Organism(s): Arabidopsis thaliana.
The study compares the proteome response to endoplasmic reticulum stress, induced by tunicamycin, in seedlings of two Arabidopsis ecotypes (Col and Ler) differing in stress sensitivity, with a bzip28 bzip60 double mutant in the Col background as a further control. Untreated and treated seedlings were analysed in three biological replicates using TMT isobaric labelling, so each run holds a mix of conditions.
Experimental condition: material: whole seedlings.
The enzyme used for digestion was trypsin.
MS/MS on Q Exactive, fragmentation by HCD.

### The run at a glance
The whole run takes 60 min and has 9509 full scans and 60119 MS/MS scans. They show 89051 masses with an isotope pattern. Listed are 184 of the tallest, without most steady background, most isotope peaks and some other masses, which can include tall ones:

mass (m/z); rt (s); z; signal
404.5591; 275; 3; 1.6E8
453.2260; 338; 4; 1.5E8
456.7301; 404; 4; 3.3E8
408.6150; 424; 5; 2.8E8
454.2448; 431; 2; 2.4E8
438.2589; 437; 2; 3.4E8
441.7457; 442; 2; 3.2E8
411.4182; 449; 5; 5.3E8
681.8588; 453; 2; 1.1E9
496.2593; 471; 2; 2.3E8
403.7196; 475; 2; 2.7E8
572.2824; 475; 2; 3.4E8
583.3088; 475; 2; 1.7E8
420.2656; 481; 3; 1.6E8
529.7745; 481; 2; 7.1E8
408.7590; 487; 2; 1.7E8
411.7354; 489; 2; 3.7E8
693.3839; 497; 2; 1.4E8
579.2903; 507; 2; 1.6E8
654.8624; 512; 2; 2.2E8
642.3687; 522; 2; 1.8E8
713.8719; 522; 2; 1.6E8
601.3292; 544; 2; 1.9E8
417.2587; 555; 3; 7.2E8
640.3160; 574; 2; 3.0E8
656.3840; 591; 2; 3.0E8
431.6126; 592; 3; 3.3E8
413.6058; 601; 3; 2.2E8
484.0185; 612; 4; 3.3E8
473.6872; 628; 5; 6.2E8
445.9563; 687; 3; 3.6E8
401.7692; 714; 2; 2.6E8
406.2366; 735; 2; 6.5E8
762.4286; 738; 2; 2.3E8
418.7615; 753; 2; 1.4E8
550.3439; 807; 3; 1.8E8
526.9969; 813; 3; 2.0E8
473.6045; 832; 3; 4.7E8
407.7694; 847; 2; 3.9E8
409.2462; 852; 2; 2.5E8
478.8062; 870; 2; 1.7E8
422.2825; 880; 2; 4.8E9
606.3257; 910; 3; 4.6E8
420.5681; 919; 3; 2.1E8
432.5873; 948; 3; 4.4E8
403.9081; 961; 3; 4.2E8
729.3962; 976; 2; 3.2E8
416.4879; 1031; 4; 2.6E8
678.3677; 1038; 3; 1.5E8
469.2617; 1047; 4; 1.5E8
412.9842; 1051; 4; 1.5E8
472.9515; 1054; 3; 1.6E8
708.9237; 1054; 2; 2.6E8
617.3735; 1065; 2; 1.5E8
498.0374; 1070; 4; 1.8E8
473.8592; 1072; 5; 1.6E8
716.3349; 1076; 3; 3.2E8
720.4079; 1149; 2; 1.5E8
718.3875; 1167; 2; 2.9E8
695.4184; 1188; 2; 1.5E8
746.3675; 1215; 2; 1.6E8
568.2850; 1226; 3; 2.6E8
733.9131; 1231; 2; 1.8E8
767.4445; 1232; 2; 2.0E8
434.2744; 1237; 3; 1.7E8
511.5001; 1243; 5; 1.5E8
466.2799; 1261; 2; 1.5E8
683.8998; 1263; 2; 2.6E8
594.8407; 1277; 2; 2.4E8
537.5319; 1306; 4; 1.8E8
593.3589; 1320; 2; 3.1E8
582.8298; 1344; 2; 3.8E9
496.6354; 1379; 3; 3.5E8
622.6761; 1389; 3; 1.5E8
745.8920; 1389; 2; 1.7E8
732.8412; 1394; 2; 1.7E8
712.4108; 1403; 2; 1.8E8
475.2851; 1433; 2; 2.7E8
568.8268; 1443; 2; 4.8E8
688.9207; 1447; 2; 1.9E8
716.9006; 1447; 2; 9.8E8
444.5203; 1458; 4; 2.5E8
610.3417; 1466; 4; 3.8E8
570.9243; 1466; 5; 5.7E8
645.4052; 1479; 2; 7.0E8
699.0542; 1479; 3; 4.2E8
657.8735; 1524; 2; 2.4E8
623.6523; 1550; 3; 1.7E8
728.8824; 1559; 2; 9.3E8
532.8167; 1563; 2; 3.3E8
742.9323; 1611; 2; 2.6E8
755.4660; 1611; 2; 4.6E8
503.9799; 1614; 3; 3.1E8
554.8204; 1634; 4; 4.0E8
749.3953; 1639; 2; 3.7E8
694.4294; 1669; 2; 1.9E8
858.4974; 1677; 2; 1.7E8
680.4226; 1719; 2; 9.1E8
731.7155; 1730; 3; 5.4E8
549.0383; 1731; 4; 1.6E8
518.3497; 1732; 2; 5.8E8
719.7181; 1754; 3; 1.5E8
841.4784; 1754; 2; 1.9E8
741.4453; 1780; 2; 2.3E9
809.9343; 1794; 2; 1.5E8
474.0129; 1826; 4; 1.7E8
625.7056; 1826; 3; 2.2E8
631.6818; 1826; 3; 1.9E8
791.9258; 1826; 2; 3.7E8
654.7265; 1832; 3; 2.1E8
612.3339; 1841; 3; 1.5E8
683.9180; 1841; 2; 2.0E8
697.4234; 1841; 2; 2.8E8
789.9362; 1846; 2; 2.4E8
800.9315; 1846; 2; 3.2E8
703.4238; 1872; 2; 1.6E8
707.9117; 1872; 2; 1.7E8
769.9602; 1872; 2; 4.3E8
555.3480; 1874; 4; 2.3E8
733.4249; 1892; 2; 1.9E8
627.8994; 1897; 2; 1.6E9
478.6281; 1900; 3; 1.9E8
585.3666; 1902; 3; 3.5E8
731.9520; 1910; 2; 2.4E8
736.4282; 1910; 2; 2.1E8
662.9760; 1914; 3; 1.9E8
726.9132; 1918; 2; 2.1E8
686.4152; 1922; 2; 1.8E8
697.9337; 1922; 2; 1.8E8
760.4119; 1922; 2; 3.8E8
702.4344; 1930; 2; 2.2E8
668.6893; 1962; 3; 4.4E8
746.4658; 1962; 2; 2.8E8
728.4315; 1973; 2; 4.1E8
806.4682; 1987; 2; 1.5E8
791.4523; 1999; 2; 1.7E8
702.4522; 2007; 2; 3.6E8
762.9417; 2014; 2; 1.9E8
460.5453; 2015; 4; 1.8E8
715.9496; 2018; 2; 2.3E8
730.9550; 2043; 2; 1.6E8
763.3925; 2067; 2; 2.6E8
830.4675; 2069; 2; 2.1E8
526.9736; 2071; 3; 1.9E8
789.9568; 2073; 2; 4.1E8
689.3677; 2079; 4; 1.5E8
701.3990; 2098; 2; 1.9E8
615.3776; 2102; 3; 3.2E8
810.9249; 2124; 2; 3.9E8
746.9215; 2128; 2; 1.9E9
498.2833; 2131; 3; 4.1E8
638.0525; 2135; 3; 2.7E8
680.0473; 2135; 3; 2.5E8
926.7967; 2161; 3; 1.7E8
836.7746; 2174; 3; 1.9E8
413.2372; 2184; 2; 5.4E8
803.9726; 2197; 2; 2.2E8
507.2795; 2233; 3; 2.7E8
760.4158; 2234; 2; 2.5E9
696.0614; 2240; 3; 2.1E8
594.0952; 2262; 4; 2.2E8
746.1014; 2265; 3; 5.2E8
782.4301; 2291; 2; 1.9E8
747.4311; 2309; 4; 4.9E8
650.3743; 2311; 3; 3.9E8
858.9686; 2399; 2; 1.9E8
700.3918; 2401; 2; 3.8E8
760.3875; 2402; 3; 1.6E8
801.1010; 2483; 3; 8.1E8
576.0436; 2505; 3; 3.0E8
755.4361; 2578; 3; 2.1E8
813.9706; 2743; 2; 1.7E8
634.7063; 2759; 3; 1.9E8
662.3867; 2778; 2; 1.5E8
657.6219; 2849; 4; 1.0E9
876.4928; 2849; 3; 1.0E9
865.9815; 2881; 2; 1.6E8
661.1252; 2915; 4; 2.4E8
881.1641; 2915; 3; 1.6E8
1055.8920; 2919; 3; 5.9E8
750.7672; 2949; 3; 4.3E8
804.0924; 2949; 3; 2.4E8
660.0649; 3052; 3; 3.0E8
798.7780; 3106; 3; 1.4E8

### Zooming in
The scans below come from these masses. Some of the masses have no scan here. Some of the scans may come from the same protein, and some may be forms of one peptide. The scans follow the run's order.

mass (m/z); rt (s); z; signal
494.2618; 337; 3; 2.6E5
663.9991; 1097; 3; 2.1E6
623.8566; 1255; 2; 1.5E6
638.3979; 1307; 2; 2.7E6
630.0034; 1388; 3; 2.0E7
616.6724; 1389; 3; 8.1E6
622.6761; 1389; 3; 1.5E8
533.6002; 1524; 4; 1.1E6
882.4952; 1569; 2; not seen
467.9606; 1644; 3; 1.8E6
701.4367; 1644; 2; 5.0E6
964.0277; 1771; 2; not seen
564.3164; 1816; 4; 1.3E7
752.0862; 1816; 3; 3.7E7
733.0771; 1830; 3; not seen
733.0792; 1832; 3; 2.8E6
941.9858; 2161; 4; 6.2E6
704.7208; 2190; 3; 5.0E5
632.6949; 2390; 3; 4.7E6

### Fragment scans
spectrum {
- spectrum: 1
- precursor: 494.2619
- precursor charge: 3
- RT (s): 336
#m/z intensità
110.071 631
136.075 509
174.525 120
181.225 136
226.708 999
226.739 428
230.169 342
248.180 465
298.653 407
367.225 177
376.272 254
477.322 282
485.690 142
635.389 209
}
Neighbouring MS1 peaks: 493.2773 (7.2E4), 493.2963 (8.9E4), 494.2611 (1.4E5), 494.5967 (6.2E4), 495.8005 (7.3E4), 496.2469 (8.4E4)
Peptide: [TMT6plex]-HNDSYSATK[TMT6plex]
Reliability: 99%
Also possible: n/a
From: 3beta-hydroxysteroid-dehydrogenase/decarboxylase isoform 1 (3BETAHSD/D1, Q9FX01) (or a close relative)
Fragment annotation:
m/z 110.071: immonium H
m/z 136.075: immonium Y
m/z 298.653: b3++
m/z 230.169: tag ion
m/z 477.322: y2+
m/z 376.272: y1+
m/z 635.389: y4+
m/z 367.225: b1+

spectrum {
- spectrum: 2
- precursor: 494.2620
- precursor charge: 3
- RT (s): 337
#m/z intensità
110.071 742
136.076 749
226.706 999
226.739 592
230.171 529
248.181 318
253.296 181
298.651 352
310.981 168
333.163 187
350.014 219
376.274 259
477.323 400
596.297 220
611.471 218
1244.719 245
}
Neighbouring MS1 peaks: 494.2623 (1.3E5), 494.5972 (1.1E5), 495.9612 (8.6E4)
Same precursor as scan 1 and at about the same time. Shared peaks include scan 1's b3++, y1+ and y2+.
Peptide: [TMT6plex]-HNDSYSATK[TMT6plex]
Reliability: 90%
Also possible: n/a
From: 3beta-hydroxysteroid-dehydrogenase/decarboxylase isoform 1 (3BETAHSD/D1, Q9FX01) (or a close relative)
Fragment annotation:
m/z 136.076: immonium Y
m/z 110.071: immonium H
m/z 230.171: tag ion
m/z 477.323: y2+
m/z 298.651: b3++
m/z 376.274: y1+
m/z 596.297: b3+
m/z 333.163: b4-H2O++

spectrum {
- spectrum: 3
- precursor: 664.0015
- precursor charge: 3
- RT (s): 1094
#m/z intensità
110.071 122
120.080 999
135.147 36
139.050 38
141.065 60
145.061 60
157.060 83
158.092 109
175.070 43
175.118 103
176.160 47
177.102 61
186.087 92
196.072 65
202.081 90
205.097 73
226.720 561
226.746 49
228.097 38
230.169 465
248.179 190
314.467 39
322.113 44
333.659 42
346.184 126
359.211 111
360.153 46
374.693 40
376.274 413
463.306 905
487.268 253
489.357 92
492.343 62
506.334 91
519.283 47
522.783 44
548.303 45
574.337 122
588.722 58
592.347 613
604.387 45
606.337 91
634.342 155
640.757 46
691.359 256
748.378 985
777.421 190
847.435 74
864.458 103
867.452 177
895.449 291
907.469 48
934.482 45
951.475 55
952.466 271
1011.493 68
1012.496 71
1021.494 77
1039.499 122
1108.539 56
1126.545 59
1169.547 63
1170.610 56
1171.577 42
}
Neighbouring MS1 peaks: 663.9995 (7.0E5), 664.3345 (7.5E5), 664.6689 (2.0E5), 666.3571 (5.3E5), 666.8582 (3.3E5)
Peptide: [TMT6plex]-EQFGGFGSSSNAESK[TMT6plex]
Reliability: 99%
Also possible: n/a
From: DnaJ protein ERDJ3A (ERDJ3A, Q9SR96)
Fragment annotation:
m/z 120.080: immonium F
m/z 748.378: b5+
m/z 463.306: y2+
m/z 592.347: y3+
m/z 230.169: tag ion
m/z 376.274: y1+
m/z 895.449: b6+
m/z 952.466: b7+
m/z 691.359: b4+
m/z 487.268: b2+
m/z 777.421: y5+
m/z 867.452: a6+
m/z 634.342: b3+
m/z 1039.499: b8+
m/z 574.337: y3-H2O+
m/z 359.211: b1+
m/z 158.092: NA-CO internal
m/z 864.458: y6+
m/z 186.087: NA internal
m/z 606.337: a3+
m/z 202.081: SN internal
m/z 157.060: SS-H2O internal
m/z 1021.494: b8-H2O+
m/z 847.435: y6-NH3+
m/z 205.097: FG internal
m/z 1012.496: a8+ 13C
m/z 1011.493: a8+
m/z 177.102: FG-CO internal
m/z 145.061: GS internal
m/z 360.153: SSNA internal
m/z 175.070: SS internal

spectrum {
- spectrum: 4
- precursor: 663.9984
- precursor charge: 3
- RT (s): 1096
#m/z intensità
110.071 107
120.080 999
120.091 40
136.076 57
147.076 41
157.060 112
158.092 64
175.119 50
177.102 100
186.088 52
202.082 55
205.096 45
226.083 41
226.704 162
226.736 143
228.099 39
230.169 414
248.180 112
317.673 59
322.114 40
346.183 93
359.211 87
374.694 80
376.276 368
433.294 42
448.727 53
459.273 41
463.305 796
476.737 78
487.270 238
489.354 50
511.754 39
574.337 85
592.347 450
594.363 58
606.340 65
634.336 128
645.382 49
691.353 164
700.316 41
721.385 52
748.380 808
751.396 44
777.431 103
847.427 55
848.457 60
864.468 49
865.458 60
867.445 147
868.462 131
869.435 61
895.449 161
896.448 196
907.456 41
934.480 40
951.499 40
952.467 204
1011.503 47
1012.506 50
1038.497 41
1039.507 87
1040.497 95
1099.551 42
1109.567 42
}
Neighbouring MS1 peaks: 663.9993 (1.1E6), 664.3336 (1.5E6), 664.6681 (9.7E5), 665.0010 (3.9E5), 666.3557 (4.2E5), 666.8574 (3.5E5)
The same precursor as scan 3 and at about the same time. Recurring here: that scan's b6+, b7+, b8+, y1+, y2+, y3+, y5+ and y6+.
Peptide: [TMT6plex]-EQFGGFGSSSNAESK[TMT6plex]
Reliability: 99%
Also possible: n/a
From: DnaJ protein ERDJ3A (ERDJ3A, Q9SR96)
Fragment annotation:
m/z 120.080: immonium F
m/z 748.380: b5+
m/z 463.305: y2+
m/z 592.347: y3+
m/z 230.169: tag ion
m/z 376.276: y1+
m/z 487.270: b2+
m/z 952.467: b7+
m/z 691.353: b4+
m/z 895.449: b6+
m/z 867.445: a6+
m/z 868.462: a6+ 13C
m/z 634.336: b3+
m/z 777.431: y5+
m/z 177.102: FG-CO internal
m/z 1040.497: b8+ 13C
m/z 1039.507: b8+
m/z 359.211: b1+
m/z 574.337: y3-H2O+
m/z 606.340: a3+
m/z 158.092: NA-CO internal
m/z 847.427: y6-NH3+
m/z 202.082: SN internal
m/z 186.088: NA internal
m/z 1012.506: a8+ 13C
m/z 864.468: y6+
m/z 645.382: y4-H2O+
m/z 1011.503: a8+
m/z 205.096: FG internal
m/z 459.273: a2+
m/z 951.499: y7+

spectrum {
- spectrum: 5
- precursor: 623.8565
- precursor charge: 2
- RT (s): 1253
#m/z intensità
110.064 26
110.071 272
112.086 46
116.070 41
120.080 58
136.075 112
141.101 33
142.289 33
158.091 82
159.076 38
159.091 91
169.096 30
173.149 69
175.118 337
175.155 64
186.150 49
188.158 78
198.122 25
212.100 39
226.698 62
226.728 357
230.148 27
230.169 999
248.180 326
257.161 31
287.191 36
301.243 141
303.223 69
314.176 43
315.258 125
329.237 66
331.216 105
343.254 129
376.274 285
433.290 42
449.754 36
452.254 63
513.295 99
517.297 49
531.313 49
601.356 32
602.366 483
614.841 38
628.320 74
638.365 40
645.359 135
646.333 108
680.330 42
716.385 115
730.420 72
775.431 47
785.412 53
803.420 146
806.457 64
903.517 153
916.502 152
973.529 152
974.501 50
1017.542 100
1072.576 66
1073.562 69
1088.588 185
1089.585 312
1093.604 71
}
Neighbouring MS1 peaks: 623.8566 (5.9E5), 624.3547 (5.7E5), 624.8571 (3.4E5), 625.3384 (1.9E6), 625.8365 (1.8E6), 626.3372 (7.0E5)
Peptide: [TMT6plex]-TWQASLGVR
Reliability: 99%
Also possible: n/a
From: Protein disulfide isomerase pTAC5, chloroplastic (PTAC5, A1A6M1)
Fragment annotation:
m/z 230.169: tag ion
m/z 602.366: y6+
m/z 175.118: y1+
m/z 973.529: b7+
m/z 916.502: b6+
m/z 803.420: b5+
m/z 645.359: b3+
m/z 716.385: b4+
m/z 331.216: b1+
m/z 159.091: immonium W
m/z 158.091: y1-NH3+
m/z 628.320: b3-NH3+
m/z 730.420: y7+
m/z 303.223: a1+
m/z 1073.562: b8+ 13C
m/z 1072.576: b8+
m/z 785.412: b5-H2O+
m/z 517.297: b2+
m/z 531.313: y5+
m/z 775.431: a5+
m/z 112.086: immonium R-NH3
m/z 314.176: y3-NH3+
m/z 614.841: precursor-H2O++
m/z 449.754: y8-H2O++
m/z 257.161: y2-NH3+

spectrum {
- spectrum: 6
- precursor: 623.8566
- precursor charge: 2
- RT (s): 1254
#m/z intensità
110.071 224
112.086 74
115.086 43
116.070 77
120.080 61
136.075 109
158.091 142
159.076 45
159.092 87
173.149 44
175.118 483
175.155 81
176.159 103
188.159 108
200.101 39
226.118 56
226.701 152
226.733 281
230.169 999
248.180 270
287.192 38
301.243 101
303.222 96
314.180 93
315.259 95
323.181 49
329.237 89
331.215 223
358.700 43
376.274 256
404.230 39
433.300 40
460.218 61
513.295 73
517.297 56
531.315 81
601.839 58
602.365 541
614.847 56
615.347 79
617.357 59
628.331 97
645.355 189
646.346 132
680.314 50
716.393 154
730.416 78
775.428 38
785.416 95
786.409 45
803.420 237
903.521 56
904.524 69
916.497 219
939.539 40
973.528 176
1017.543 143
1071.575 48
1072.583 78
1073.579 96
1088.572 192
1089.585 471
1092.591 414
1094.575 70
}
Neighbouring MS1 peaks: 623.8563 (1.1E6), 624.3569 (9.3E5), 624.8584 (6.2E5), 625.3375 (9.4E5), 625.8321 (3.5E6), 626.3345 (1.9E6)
Same precursor as scan 5 and at about the same time. Recurring here: scan 5's b5+, b6+, b7+, b8+, y1+, y5+, y6+ and y7+.
Peptide: [TMT6plex]-TWQASLGVR
Reliability: 99%
Also possible: n/a
From: Protein disulfide isomerase pTAC5, chloroplastic (PTAC5, A1A6M1)
Fragment annotation:
m/z 230.169: tag ion
m/z 602.365: y6+
m/z 175.118: y1+
m/z 803.420: b5+
m/z 331.215: b1+
m/z 916.497: b6+
m/z 645.355: b3+
m/z 973.528: b7+
m/z 716.393: b4+
m/z 158.091: y1-NH3+
m/z 628.331: b3-NH3+
m/z 303.222: a1+
m/z 1073.579: b8+ 13C
m/z 785.416: b5-H2O+
m/z 314.180: y3-NH3+
m/z 159.092: immonium W
m/z 531.315: y5+
m/z 615.347: precursor-NH3++
m/z 1072.583: b8+
m/z 730.416: y7+
m/z 112.086: immonium R-NH3
m/z 513.295: y5-H2O+
m/z 617.357: a3+
m/z 614.847: precursor-H2O++
m/z 517.297: b2+
m/z 786.409: b5-NH3+
m/z 775.428: a5+

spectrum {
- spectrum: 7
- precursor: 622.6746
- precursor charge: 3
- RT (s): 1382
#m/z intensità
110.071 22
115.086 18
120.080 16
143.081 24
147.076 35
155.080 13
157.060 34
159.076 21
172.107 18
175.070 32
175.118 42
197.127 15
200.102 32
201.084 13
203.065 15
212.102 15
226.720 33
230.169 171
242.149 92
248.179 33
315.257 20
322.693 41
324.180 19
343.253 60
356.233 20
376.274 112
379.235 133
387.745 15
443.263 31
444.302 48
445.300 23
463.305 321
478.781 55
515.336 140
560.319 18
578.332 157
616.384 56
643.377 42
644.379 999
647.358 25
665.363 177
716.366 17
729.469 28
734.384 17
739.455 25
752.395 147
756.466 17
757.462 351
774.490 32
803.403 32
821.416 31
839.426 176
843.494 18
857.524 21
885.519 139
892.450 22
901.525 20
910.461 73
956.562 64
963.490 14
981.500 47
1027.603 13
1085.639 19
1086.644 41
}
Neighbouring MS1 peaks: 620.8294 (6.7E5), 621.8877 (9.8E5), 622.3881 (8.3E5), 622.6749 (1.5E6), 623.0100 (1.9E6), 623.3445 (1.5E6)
Peptide: [TMT6plex]-ITAELQAASSSDSK[TMT6plex]
Reliability: 99%
Also possible: n/a
From: Beta carbonic anhydrase 2, chloroplastic (BCA2, P42737)
Fragment annotation:
m/z 644.379: b4+
m/z 757.462: b5+
m/z 463.305: y2+
m/z 665.363: y4+
m/z 839.426: y6+
m/z 230.169: tag ion
m/z 578.332: y3+
m/z 752.395: y5+
m/z 515.336: b3+
m/z 885.519: b6+
m/z 376.274: y1+
m/z 242.149: LQ internal
m/z 910.461: y7+
m/z 956.562: b7+
m/z 343.253: b1+
m/z 616.384: a4+
m/z 444.302: b2+
m/z 981.500: y8+
m/z 147.076: SS-CO internal
m/z 157.060: SS-H2O internal
m/z 200.102: QA internal
m/z 175.070: SS internal
m/z 821.416: y6-H2O+
m/z 729.469: a5+
m/z 739.455: b5-H2O+
m/z 647.358: y4-H2O+
m/z 143.081: AA internal
m/z 445.300: y2-H2O+
m/z 892.450: y7-H2O+
m/z 159.076: AS internal
m/z 857.524: a6+
m/z 315.257: a1+
m/z 324.180: y4-H2O++
m/z 560.319: y3-H2O+
m/z 115.086: AA-CO internal
m/z 172.107: QA-CO internal
m/z 734.384: y5-H2O+
m/z 203.065: SD internal
m/z 963.490: y8-H2O+
m/z 1027.603: b8+
m/z 201.084: AE internal

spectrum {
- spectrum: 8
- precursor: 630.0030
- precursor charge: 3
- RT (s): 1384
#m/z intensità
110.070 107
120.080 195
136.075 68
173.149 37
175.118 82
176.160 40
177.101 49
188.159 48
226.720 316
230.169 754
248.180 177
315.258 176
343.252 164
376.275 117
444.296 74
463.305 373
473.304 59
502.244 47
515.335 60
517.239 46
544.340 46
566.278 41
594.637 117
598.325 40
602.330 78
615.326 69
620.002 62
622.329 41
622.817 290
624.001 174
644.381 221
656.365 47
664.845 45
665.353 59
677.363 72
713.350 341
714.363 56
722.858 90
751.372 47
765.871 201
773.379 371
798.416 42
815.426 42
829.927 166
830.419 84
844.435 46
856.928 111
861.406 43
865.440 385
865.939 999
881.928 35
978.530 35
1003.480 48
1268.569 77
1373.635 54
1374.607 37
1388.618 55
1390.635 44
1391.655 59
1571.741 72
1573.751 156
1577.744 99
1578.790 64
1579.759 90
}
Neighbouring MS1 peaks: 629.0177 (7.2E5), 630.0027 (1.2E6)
Compared with scan 7, this peptide measures about 21.99 Da heavier. Recurring here: scan 7's b1+, b2+, b3+, b4+, y1+ and y2+. Moved by the same mass: scan 7's y6+ to 861.406, y8+ to 1003.480.
Peptide: [TMT6plex]-ITAELQAASSSDSK[TMT6plex] with a sodium ion in place of a proton (+21.982 Da); the site is not settled
Reliability: 90%
Also possible: n/a
From: Beta carbonic anhydrase 2, chloroplastic (BCA2, P42737)
Fragment annotation:
m/z 230.169: tag ion
m/z 463.305: y2+
m/z 773.379: y13++
m/z 622.817: y10++
m/z 644.381: b4+
m/z 315.258: a1+
m/z 624.001: precursor-H2O+++
m/z 343.252: b1+
m/z 376.275: y1+
m/z 722.858: y12++
m/z 444.296: b2+
m/z 515.335: b3+
m/z 1003.480: y8+
m/z 502.244: y8++
m/z 861.406: y6+
m/z 566.278: y9++

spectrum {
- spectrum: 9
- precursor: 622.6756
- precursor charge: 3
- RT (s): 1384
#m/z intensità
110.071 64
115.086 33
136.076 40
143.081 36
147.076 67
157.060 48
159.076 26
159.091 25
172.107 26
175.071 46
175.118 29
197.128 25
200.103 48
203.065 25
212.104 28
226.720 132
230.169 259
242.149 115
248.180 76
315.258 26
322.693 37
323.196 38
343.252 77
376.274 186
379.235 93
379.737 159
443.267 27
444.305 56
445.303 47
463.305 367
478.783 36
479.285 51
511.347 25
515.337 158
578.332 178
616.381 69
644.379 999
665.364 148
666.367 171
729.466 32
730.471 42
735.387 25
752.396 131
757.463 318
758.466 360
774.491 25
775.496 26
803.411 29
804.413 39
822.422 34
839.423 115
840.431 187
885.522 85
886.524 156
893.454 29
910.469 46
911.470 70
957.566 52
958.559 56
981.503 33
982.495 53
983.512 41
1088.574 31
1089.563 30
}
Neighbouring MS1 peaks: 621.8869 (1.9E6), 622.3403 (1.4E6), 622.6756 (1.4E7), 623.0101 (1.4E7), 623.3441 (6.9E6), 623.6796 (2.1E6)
Same precursor as scan 7 and at about the same time. The peaks in common include that scan's y1+, y2+, y3+, y4+, y5+, y6+, y7+ and y8+.
Peptide: [TMT6plex]-ITAELQAASSSDSK[TMT6plex]
Reliability: 99%
Also possible: n/a
From: Beta carbonic anhydrase 2, chloroplastic (BCA2, P42737)
Fragment annotation:
m/z 644.379: b4+
m/z 463.305: y2+
m/z 757.463: b5+
m/z 230.169: tag ion
m/z 376.274: y1+
m/z 578.332: y3+
m/z 515.337: b3+
m/z 665.364: y4+
m/z 752.396: y5+
m/z 839.423: y6+
m/z 242.149: LQ internal
m/z 885.522: b6+
m/z 343.252: b1+
m/z 616.381: a4+
m/z 147.076: SS-CO internal
m/z 200.103: QA internal
m/z 157.060: SS-H2O internal
m/z 175.071: SS internal
m/z 910.469: y7+
m/z 143.081: AA internal
m/z 115.086: AA-CO internal
m/z 981.503: y8+
m/z 729.466: a5+
m/z 315.258: a1+
m/z 159.076: AS internal
m/z 172.107: QA-CO internal
m/z 203.065: SD internal

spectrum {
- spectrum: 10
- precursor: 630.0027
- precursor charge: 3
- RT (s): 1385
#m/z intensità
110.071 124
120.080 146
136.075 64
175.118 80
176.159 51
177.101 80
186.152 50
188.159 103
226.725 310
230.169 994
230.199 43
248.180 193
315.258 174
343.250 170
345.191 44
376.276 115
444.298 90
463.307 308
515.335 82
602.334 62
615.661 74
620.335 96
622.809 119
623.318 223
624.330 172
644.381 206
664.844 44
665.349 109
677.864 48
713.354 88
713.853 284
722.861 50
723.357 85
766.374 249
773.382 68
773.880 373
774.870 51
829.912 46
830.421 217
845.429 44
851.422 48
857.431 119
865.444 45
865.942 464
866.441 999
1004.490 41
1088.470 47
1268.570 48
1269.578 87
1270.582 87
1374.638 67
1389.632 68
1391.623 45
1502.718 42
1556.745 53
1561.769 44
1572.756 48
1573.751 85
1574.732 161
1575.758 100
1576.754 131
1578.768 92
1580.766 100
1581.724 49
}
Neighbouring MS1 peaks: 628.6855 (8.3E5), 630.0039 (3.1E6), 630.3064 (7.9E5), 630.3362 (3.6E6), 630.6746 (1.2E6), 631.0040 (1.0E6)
Peptide: [TMT6plex]-ITAELQAASSSDSK[TMT6plex] and a sodium ion in place of a proton (+21.982 Da), position not fixed by the fragments
Reliability: 40%
Also possible: n/a
From: Beta carbonic anhydrase 2, chloroplastic (BCA2, P42737), if the peptide is right
Fragment annotation:
m/z 230.169: tag ion
m/z 463.307: y2+
m/z 713.853: y12-H2O++
m/z 644.381: b4+
m/z 315.258: a1+
m/z 624.330: precursor-NH3+++
m/z 343.250: b1+
m/z 622.809: y10++
m/z 376.276: y1+
m/z 444.298: b2+
m/z 723.357: y12++ 13C
m/z 515.335: b3+
m/z 773.382: y13++
m/z 722.861: y12++

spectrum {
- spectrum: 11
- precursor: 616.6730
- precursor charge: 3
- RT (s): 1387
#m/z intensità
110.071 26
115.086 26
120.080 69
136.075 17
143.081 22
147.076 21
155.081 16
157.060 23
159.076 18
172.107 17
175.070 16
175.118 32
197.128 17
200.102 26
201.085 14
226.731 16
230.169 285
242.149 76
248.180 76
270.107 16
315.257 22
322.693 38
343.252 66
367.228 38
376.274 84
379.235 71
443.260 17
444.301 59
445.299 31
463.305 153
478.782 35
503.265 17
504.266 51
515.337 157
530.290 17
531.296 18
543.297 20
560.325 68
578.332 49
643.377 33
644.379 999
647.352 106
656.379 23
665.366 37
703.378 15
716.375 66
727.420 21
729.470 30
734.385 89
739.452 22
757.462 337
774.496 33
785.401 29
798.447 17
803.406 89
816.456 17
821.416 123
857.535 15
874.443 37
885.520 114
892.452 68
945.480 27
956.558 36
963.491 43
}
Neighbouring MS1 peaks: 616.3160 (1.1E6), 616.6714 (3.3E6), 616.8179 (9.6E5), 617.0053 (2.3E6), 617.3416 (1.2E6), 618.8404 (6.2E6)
Peptide: unidentified

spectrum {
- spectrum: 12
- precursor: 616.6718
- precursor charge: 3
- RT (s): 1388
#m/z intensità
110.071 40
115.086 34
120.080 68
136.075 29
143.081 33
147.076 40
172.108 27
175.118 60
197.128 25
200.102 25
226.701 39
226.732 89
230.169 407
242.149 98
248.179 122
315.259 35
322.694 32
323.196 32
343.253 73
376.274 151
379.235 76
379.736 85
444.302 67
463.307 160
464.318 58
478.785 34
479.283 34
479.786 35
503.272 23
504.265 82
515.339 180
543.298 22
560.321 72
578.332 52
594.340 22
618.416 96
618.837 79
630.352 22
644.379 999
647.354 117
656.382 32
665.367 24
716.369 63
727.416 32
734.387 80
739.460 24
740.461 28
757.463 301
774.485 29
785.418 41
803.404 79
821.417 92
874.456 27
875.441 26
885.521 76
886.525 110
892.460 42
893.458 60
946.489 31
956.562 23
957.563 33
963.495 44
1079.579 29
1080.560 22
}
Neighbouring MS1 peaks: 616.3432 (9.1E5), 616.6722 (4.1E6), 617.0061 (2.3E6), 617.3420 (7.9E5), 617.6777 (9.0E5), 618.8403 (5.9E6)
Peptide: unknown

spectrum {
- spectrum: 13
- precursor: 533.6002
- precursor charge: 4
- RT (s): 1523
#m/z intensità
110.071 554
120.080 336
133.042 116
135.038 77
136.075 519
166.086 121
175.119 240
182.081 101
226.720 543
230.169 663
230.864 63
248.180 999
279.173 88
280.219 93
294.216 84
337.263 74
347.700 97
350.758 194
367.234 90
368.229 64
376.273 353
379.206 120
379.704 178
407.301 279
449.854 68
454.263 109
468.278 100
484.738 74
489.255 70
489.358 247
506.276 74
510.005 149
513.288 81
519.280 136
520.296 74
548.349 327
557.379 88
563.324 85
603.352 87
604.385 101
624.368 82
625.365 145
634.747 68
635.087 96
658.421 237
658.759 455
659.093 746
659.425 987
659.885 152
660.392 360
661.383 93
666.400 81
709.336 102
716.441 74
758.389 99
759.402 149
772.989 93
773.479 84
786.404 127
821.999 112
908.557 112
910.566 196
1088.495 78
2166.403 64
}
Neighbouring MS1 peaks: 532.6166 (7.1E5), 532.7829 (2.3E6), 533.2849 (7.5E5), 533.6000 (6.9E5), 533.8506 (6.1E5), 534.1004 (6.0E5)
Peptide: [TMT6plex]-K[TMT6plex]LLIEK[TMT6plex]DDLK[TMT6plex]
Reliability: 99%
Also possible: n/a
From: Beta carbonic anhydrase 2, chloroplastic (BCA2, P42737)
Fragment annotation:
m/z 230.169: tag ion
m/z 376.273: y1+
m/z 548.349: b8+++
m/z 407.301: b3++
m/z 489.358: y2+
m/z 350.758: b2++
m/z 510.005: b7+++
m/z 604.385: y3+
m/z 772.989: y9++
m/z 603.352: y6++
m/z 294.216: b1++
m/z 773.479: y9++ 13C
m/z 716.441: y8++

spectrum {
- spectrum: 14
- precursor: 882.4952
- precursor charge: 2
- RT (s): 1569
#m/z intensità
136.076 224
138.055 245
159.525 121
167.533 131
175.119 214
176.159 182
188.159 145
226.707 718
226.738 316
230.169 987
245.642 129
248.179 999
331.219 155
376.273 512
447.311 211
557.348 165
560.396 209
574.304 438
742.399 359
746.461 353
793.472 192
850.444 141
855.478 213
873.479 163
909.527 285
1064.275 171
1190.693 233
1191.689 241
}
Peptide: [TMT6plex]-ETNPALYGELAK[TMT6plex]
Reliability: 98%
Also possible: n/a
From: Beta carbonic anhydrase 2, chloroplastic (BCA2, P42737) (or a close relative)
Fragment annotation:
m/z 230.169: tag ion
m/z 376.273: y1+
m/z 574.304: b3+
m/z 742.399: b5+
m/z 746.461: y5+
m/z 909.527: y6+
m/z 1191.689: y9+ 13C
m/z 1190.693: y9+
m/z 136.076: immonium Y
m/z 855.478: b6+
m/z 447.311: y2+
m/z 560.396: y3+
m/z 331.219: a1+

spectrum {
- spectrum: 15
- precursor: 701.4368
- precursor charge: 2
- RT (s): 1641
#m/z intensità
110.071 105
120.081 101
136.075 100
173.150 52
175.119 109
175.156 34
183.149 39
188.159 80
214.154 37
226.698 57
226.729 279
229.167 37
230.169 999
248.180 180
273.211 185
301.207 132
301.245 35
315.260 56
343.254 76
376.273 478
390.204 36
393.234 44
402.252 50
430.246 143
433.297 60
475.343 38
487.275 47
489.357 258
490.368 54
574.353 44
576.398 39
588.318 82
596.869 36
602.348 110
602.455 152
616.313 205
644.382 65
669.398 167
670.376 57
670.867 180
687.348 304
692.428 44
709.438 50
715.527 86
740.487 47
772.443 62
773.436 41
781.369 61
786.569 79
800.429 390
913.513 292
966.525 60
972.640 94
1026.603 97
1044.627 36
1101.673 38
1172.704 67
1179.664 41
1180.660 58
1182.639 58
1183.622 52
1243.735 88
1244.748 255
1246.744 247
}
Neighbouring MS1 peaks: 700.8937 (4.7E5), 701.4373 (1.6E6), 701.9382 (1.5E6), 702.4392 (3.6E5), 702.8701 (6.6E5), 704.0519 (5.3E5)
Peptide: [TMT6plex]-AEGEALILK[TMT6plex]
Reliability: 99%
Also possible: n/a
From: 3beta-hydroxysteroid-dehydrogenase/decarboxylase isoform 1 (3BETAHSD/D1, Q9FX01)
Fragment annotation:
m/z 230.169: tag ion
m/z 376.273: y1+
m/z 800.429: b6+
m/z 687.348: b5+
m/z 913.513: b7+
m/z 489.357: y2+
m/z 616.313: b4+
m/z 273.211: a1+
m/z 602.455: y3+
m/z 430.246: b2+
m/z 301.207: b1+
m/z 1026.603: b8+
m/z 972.640: y7+
m/z 715.527: y4+
m/z 588.318: a4+
m/z 786.569: y5+
m/z 772.443: a6+
m/z 490.368: y2+ 13C
m/z 402.252: a2+
m/z 487.275: b3+
m/z 692.428: precursor-H2O++
m/z 773.436: a6+ 13C
m/z 1101.673: y8+

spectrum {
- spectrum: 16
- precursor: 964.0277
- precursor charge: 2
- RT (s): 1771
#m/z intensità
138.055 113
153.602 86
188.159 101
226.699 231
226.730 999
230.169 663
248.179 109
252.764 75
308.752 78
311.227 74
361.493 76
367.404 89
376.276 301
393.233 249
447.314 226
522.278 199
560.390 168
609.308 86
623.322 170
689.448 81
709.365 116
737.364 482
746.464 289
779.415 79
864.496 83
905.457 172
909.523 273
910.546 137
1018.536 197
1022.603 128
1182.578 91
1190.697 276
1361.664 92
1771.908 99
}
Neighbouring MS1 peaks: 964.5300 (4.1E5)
Against scan 14, the neutral mass is about 163.07 Da heavier. Shared peaks include scan 14's y1+, y2+, y3+, y5+, y6+ and y9+. Moved by the same mass: that scan's b3+ to 737.364 (b4+ here), b5+ to 905.457 (b6+ here), b6+ to 1018.536 (b7+ here).
Peptide: [TMT6plex]-YETNPALYGELAK[TMT6plex]
Reliability: 99%
Also possible: n/a
From: Beta carbonic anhydrase 2, chloroplastic (BCA2, P42737) (or a close relative)
Fragment annotation:
m/z 230.169: tag ion
m/z 737.364: b4+
m/z 376.276: y1+
m/z 746.464: y5+
m/z 1190.697: y9+
m/z 909.523: y6+
m/z 393.233: b1+
m/z 447.314: y2+
m/z 522.278: b2+
m/z 1018.536: b7+
m/z 905.457: b6+
m/z 623.322: b3+
m/z 560.390: y3+
m/z 1022.603: y7+
m/z 709.365: a4+
m/z 689.448: y4+

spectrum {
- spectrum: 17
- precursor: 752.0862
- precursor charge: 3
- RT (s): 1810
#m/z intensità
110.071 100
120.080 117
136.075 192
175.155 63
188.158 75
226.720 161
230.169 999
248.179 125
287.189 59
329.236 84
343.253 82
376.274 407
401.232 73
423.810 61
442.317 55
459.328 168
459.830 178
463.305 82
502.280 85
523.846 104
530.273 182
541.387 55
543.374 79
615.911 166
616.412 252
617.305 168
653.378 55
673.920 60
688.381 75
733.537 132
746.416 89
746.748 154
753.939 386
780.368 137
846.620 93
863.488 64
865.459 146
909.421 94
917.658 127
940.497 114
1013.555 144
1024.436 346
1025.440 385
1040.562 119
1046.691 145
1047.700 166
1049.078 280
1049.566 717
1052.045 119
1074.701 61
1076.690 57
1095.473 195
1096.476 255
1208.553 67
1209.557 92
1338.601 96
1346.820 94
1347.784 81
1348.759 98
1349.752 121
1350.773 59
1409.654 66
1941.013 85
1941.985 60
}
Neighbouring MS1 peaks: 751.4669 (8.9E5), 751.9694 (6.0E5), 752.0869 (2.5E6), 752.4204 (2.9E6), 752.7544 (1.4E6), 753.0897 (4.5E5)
Peptide: [TMT6plex]-GNESYEDAIEALK[TMT6plex]K[TMT6plex]
Reliability: 99%
Also possible: n/a
From: Beta carbonic anhydrase 2, chloroplastic (BCA2, P42737)
Fragment annotation:
m/z 230.169: tag ion
m/z 376.274: y1+
m/z 1025.440: b7+ 13C
m/z 1024.436: b7+
m/z 1096.476: b8+ 13C
m/z 616.412: y7++ 13C
m/z 1095.473: b8+
m/z 136.075: immonium Y
m/z 530.273: b3+
m/z 459.830: y4++ 13C
m/z 617.305: b4+
m/z 459.328: y4++
m/z 615.911: y7++
m/z 1047.700: y5+ 13C
m/z 746.748: precursor-NH3+++ 13C
m/z 1046.691: y5+
m/z 780.368: b5+
m/z 733.537: y2+
m/z 917.658: y4+
m/z 523.846: y5++
m/z 909.421: b6+
m/z 846.620: y3+
m/z 1209.557: b9+ 13C
m/z 746.416: precursor-NH3+++
m/z 502.280: a3+
m/z 401.232: b2+
m/z 1208.553: b9+
m/z 423.810: y3++
m/z 287.189: b1+

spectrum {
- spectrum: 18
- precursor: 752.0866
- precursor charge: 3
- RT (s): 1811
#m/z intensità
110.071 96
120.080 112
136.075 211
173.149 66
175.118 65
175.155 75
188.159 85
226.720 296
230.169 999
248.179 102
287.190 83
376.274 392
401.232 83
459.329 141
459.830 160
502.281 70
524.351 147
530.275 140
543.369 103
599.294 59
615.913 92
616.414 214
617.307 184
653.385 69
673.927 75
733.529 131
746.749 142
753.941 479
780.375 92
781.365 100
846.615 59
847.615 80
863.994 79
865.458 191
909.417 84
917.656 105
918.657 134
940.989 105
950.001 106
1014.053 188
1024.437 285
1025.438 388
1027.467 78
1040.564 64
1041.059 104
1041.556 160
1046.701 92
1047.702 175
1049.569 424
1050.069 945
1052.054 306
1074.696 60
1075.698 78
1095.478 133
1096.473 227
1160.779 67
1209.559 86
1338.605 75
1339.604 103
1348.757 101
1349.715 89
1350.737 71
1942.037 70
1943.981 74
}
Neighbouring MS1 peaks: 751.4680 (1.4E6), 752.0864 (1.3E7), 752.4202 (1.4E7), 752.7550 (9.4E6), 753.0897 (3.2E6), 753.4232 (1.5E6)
Same precursor as scan 17 and at about the same time. Shared peaks include that scan's b8+, y1+, y2+, y3+, y4+, y4++, y5+ and y7++.
Peptide: [TMT6plex]-GNESYEDAIEALK[TMT6plex]K[TMT6plex]
Reliability: 99%
Also possible: n/a
From: Beta carbonic anhydrase 2, chloroplastic (BCA2, P42737)
Fragment annotation:
m/z 230.169: tag ion
m/z 376.274: y1+
m/z 1024.437: b7+
m/z 136.075: immonium Y
m/z 617.307: b4+
m/z 459.830: y4++ 13C
m/z 459.329: y4++
m/z 530.275: b3+
m/z 1095.478: b8+
m/z 733.529: y2+
m/z 917.656: y4+
m/z 615.913: y7++
m/z 1046.701: y5+
m/z 780.375: b5+
m/z 909.417: b6+
m/z 287.190: b1+
m/z 401.232: b2+
m/z 502.281: a3+
m/z 846.615: y3+
m/z 599.294: b4-H2O+

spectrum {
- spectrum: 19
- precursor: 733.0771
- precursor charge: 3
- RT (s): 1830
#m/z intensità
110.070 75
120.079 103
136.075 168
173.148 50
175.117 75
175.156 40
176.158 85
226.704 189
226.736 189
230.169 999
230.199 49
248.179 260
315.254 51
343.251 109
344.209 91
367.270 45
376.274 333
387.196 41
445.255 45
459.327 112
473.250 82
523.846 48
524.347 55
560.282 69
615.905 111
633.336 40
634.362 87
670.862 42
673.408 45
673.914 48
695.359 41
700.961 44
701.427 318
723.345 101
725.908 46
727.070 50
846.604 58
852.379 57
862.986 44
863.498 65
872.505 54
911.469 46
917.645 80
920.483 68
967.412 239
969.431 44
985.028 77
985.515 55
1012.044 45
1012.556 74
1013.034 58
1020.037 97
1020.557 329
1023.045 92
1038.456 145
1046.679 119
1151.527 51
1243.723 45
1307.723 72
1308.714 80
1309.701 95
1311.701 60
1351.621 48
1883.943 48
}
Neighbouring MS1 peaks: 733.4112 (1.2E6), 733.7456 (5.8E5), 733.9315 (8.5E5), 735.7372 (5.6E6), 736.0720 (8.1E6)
Against scan 17, this peptide measures about 57.03 Da lighter. Shared peaks include that scan's y1+, y3+, y4+, y4++, y5+, y5++ and y7++. Moved by the same mass: scan 17's b2+ to 344.209 (b1+ here), b3+ to 473.250 (b2+ here), b4+ to 560.282 (b3+ here), b5+ to 723.345 (b4+ here), b6+ to 852.379 (b5+ here).
Peptide: [TMT6plex]-NESYEDAIEALK[TMT6plex]K[TMT6plex]
Reliability: 99%
Also possible: n/a
From: Beta carbonic anhydrase 2, chloroplastic (BCA2, P42737)
Fragment annotation:
m/z 230.169: tag ion
m/z 376.274: y1+
m/z 967.412: b6+
m/z 136.075: immonium Y
m/z 1038.456: b7+
m/z 1046.679: y5+
m/z 459.327: y4++
m/z 615.905: y7++
m/z 723.345: b4+
m/z 344.209: b1+
m/z 473.250: b2+
m/z 917.645: y4+
m/z 560.282: b3+
m/z 863.498: y11++ 13C
m/z 846.604: y3+
m/z 852.379: b5+
m/z 524.347: y5++ 13C
m/z 1151.527: b8+
m/z 727.070: precursor-H2O+++
m/z 673.914: y8++ 13C
m/z 523.846: y5++
m/z 1351.621: b10+
m/z 911.469: b12++
m/z 445.255: a2+
m/z 673.408: y8++
m/z 367.270: y2++
m/z 862.986: y11++

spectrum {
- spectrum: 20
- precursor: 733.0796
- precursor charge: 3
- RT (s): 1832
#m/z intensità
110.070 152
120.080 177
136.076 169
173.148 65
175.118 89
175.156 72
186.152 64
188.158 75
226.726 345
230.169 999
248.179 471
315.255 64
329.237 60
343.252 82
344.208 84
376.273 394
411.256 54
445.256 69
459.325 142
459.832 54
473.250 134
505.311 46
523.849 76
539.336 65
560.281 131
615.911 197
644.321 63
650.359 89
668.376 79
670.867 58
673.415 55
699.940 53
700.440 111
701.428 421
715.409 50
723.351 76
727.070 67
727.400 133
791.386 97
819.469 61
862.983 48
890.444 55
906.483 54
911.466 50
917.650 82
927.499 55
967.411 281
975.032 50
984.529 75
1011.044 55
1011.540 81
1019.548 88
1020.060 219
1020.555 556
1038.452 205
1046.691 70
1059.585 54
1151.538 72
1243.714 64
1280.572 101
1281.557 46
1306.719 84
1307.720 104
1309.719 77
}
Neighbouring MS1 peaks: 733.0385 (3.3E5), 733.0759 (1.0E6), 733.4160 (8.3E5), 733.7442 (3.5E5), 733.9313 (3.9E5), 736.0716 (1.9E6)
The same precursor as scan 19 and at about the same time. The peaks in common include scan 19's y1+, y4+, y4++, y5+, y5++, y7++, y8++ and y11++.
Peptide: [TMT6plex]-NESYEDAIEALK[TMT6plex]K[TMT6plex]
Reliability: 99%
Also possible: n/a
From: Beta carbonic anhydrase 2, chloroplastic (BCA2, P42737)
Fragment annotation:
m/z 230.169: tag ion
m/z 376.273: y1+
m/z 967.411: b6+
m/z 1038.452: b7+
m/z 615.911: y7++
m/z 136.076: immonium Y
m/z 459.325: y4++
m/z 473.250: b2+
m/z 727.400: precursor-NH3+++
m/z 560.281: b3+
m/z 1280.572: b9+
m/z 344.208: b1+
m/z 917.650: y4+
m/z 723.351: b4+
m/z 523.849: y5++
m/z 1151.538: b8+
m/z 1046.691: y5+
m/z 445.256: a2+
m/z 727.070: precursor-H2O+++
m/z 819.469: y10++
m/z 673.415: y8++
m/z 927.499: y12++
m/z 459.832: y4++ 13C
m/z 911.466: b12++
m/z 862.983: y11++
m/z 1281.557: b9+ 13C

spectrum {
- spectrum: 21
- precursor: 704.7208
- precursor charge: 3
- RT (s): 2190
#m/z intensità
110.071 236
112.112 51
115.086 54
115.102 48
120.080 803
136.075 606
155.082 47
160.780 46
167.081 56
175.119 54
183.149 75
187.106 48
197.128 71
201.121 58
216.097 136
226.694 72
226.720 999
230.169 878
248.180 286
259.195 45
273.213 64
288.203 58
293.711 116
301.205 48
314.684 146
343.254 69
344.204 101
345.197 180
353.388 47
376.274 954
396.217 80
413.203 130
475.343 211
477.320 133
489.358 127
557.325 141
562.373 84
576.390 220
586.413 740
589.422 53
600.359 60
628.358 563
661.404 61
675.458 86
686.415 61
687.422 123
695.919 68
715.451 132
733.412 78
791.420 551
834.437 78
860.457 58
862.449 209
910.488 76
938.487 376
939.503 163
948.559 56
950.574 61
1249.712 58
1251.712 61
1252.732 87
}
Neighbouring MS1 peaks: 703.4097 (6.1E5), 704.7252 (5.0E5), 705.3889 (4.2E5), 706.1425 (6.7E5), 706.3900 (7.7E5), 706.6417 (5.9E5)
Peptide: [TMT6plex]-AAGQAYFITNMEPIK[TMT6plex]
Reliability: 99%
Also possible: n/a
From: 3beta-hydroxysteroid-dehydrogenase/decarboxylase isoform 1 (3BETAHSD/D1, Q9FX01) (or a close relative)
Fragment annotation:
m/z 376.274: y1+
m/z 230.169: tag ion
m/z 120.080: immonium F
m/z 586.413: y3+
m/z 136.075: immonium Y
m/z 628.358: b5+
m/z 791.420: b6+
m/z 938.487: b7+
m/z 862.449: y13-NH3++
m/z 939.503: b7+ 13C
m/z 557.325: b4+
m/z 216.097: TN internal
m/z 715.451: y4+
m/z 489.358: y2+
m/z 293.711: y3++
m/z 910.488: a7+
m/z 273.213: a1+
m/z 600.359: a5+
m/z 301.205: b1+

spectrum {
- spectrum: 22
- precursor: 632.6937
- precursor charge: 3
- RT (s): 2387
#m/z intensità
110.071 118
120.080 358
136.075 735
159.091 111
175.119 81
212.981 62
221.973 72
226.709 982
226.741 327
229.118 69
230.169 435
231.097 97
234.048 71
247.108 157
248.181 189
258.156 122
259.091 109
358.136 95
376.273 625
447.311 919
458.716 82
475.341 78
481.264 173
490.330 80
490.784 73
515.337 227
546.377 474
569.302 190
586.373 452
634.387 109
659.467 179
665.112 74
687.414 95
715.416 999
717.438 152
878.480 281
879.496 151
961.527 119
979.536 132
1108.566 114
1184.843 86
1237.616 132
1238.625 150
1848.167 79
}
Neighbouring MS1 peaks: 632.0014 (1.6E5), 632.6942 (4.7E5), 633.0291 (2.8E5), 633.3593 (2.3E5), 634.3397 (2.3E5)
Peptide: [TMT6plex]-ATLAEYTEELVAK[TMT6plex]
Reliability: 99%
Also possible: n/a
From: DnaJ protein ERDJ3A (ERDJ3A, Q9SR96)
Fragment annotation:
m/z 715.416: b5+
m/z 447.311: y2+
m/z 136.075: immonium Y
m/z 376.273: y1+
m/z 546.377: y3+
m/z 586.373: b4+
m/z 230.169: tag ion
m/z 878.480: b6+
m/z 515.337: b3+
m/z 659.467: y4+
m/z 879.496: b6+ 13C
m/z 1238.625: b9+ 13C
m/z 1237.616: b9+
m/z 1108.566: b8+
m/z 259.091: EE internal
m/z 231.097: TE internal
m/z 687.414: a5+

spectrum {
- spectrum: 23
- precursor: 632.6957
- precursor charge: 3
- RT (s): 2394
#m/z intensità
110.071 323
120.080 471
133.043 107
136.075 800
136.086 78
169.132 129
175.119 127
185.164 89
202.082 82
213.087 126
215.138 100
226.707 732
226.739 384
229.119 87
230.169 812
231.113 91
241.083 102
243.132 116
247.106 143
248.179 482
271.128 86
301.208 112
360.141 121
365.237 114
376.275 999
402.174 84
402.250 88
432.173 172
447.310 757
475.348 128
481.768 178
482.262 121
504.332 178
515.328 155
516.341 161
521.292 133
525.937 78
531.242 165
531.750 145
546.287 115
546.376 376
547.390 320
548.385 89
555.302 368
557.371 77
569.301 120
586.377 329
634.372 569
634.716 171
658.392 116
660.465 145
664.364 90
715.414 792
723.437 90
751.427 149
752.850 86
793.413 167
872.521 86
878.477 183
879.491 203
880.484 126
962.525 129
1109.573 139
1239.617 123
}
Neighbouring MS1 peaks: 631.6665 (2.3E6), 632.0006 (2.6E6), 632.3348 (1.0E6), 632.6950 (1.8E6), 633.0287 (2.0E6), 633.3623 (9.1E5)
The same precursor as scan 22 and at about the same time. The peaks in common include scan 22's b3+, b4+, b5+, b6+, y1+, y2+ and y3+.
Peptide: [TMT6plex]-ATLAEYTEELVAK[TMT6plex]
Reliability: 99%
Also possible: n/a
From: DnaJ protein ERDJ3A (ERDJ3A, Q9SR96)
Fragment annotation:
m/z 376.275: y1+
m/z 230.169: tag ion
m/z 136.075: immonium Y
m/z 715.414: b5+
m/z 447.310: y2+
m/z 546.376: y3+
m/z 586.377: b4+
m/z 879.491: b6+ 13C
m/z 878.477: b6+
m/z 515.328: b3+
m/z 880.484: b6+ 13C2
m/z 360.141: TEE internal
m/z 301.208: b1+
m/z 402.250: b2+

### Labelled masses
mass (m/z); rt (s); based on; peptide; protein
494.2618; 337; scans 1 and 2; [TMT6plex]-HNDSYSATK[TMT6plex]; 3BETAHSD/D1 (or a close relative)
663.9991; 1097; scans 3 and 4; [TMT6plex]-EQFGGFGSSSNAESK[TMT6plex]; ERDJ3A
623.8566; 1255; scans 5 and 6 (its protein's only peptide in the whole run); [TMT6plex]-TWQASLGVR; PTAC5 (rests on one peptide)
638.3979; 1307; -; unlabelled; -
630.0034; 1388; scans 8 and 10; [TMT6plex]-ITAELQAASSSDSK[TMT6plex], carrying a sodium ion in place of a proton (+21.982 Da) at an undetermined site; BCA2
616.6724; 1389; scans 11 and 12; unlabelled; -
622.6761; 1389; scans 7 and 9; [TMT6plex]-ITAELQAASSSDSK[TMT6plex]; BCA2
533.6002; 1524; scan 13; [TMT6plex]-K[TMT6plex]LLIEK[TMT6plex]DDLK[TMT6plex]; BCA2
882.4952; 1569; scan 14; [TMT6plex]-ETNPALYGELAK[TMT6plex]; BCA2 (or a close relative)
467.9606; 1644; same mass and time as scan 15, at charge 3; [TMT6plex]-AEGEALILK[TMT6plex]; 3BETAHSD/D1
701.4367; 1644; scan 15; [TMT6plex]-AEGEALILK[TMT6plex]; 3BETAHSD/D1
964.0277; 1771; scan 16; [TMT6plex]-YETNPALYGELAK[TMT6plex]; BCA2 (or a close relative)
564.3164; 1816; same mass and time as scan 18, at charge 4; [TMT6plex]-GNESYEDAIEALK[TMT6plex]K[TMT6plex]; BCA2
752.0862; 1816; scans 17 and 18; [TMT6plex]-GNESYEDAIEALK[TMT6plex]K[TMT6plex]; BCA2
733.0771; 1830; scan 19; [TMT6plex]-NESYEDAIEALK[TMT6plex]K[TMT6plex]; BCA2
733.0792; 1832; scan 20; [TMT6plex]-NESYEDAIEALK[TMT6plex]K[TMT6plex]; BCA2
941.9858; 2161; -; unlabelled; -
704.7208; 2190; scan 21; [TMT6plex]-AAGQAYFITNMEPIK[TMT6plex]; 3BETAHSD/D1 (or a close relative)
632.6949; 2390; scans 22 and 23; [TMT6plex]-ATLAEYTEELVAK[TMT6plex]; ERDJ3A

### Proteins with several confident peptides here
- Scans 1, 2, 15 and 21: 3 peptides of 3beta-hydroxysteroid-dehydrogenase/decarboxylase isoform 1 (3BETAHSD/D1, Q9FX01). These scans cover residues 157-174 and 252-266 of its 439 residues. 2 of the peptides could also come from a close relative.
- Scans 3, 4, 22 and 23: 2 peptides of DnaJ protein ERDJ3A (ERDJ3A, Q9SR96). These scans cover residues 171-185 and 281-293 of its 572 residues.
- Scans 7, 8, 9, 13, 14, 16, 17, 18, 19 and 20: 6 peptides of Beta carbonic anhydrase 2, chloroplastic (BCA2, P42737). These scans cover residues 74-96, 106-119 and 139-151 of its 331 residues. 2 of the peptides could also come from a close relative. Scan 10 may belong here too.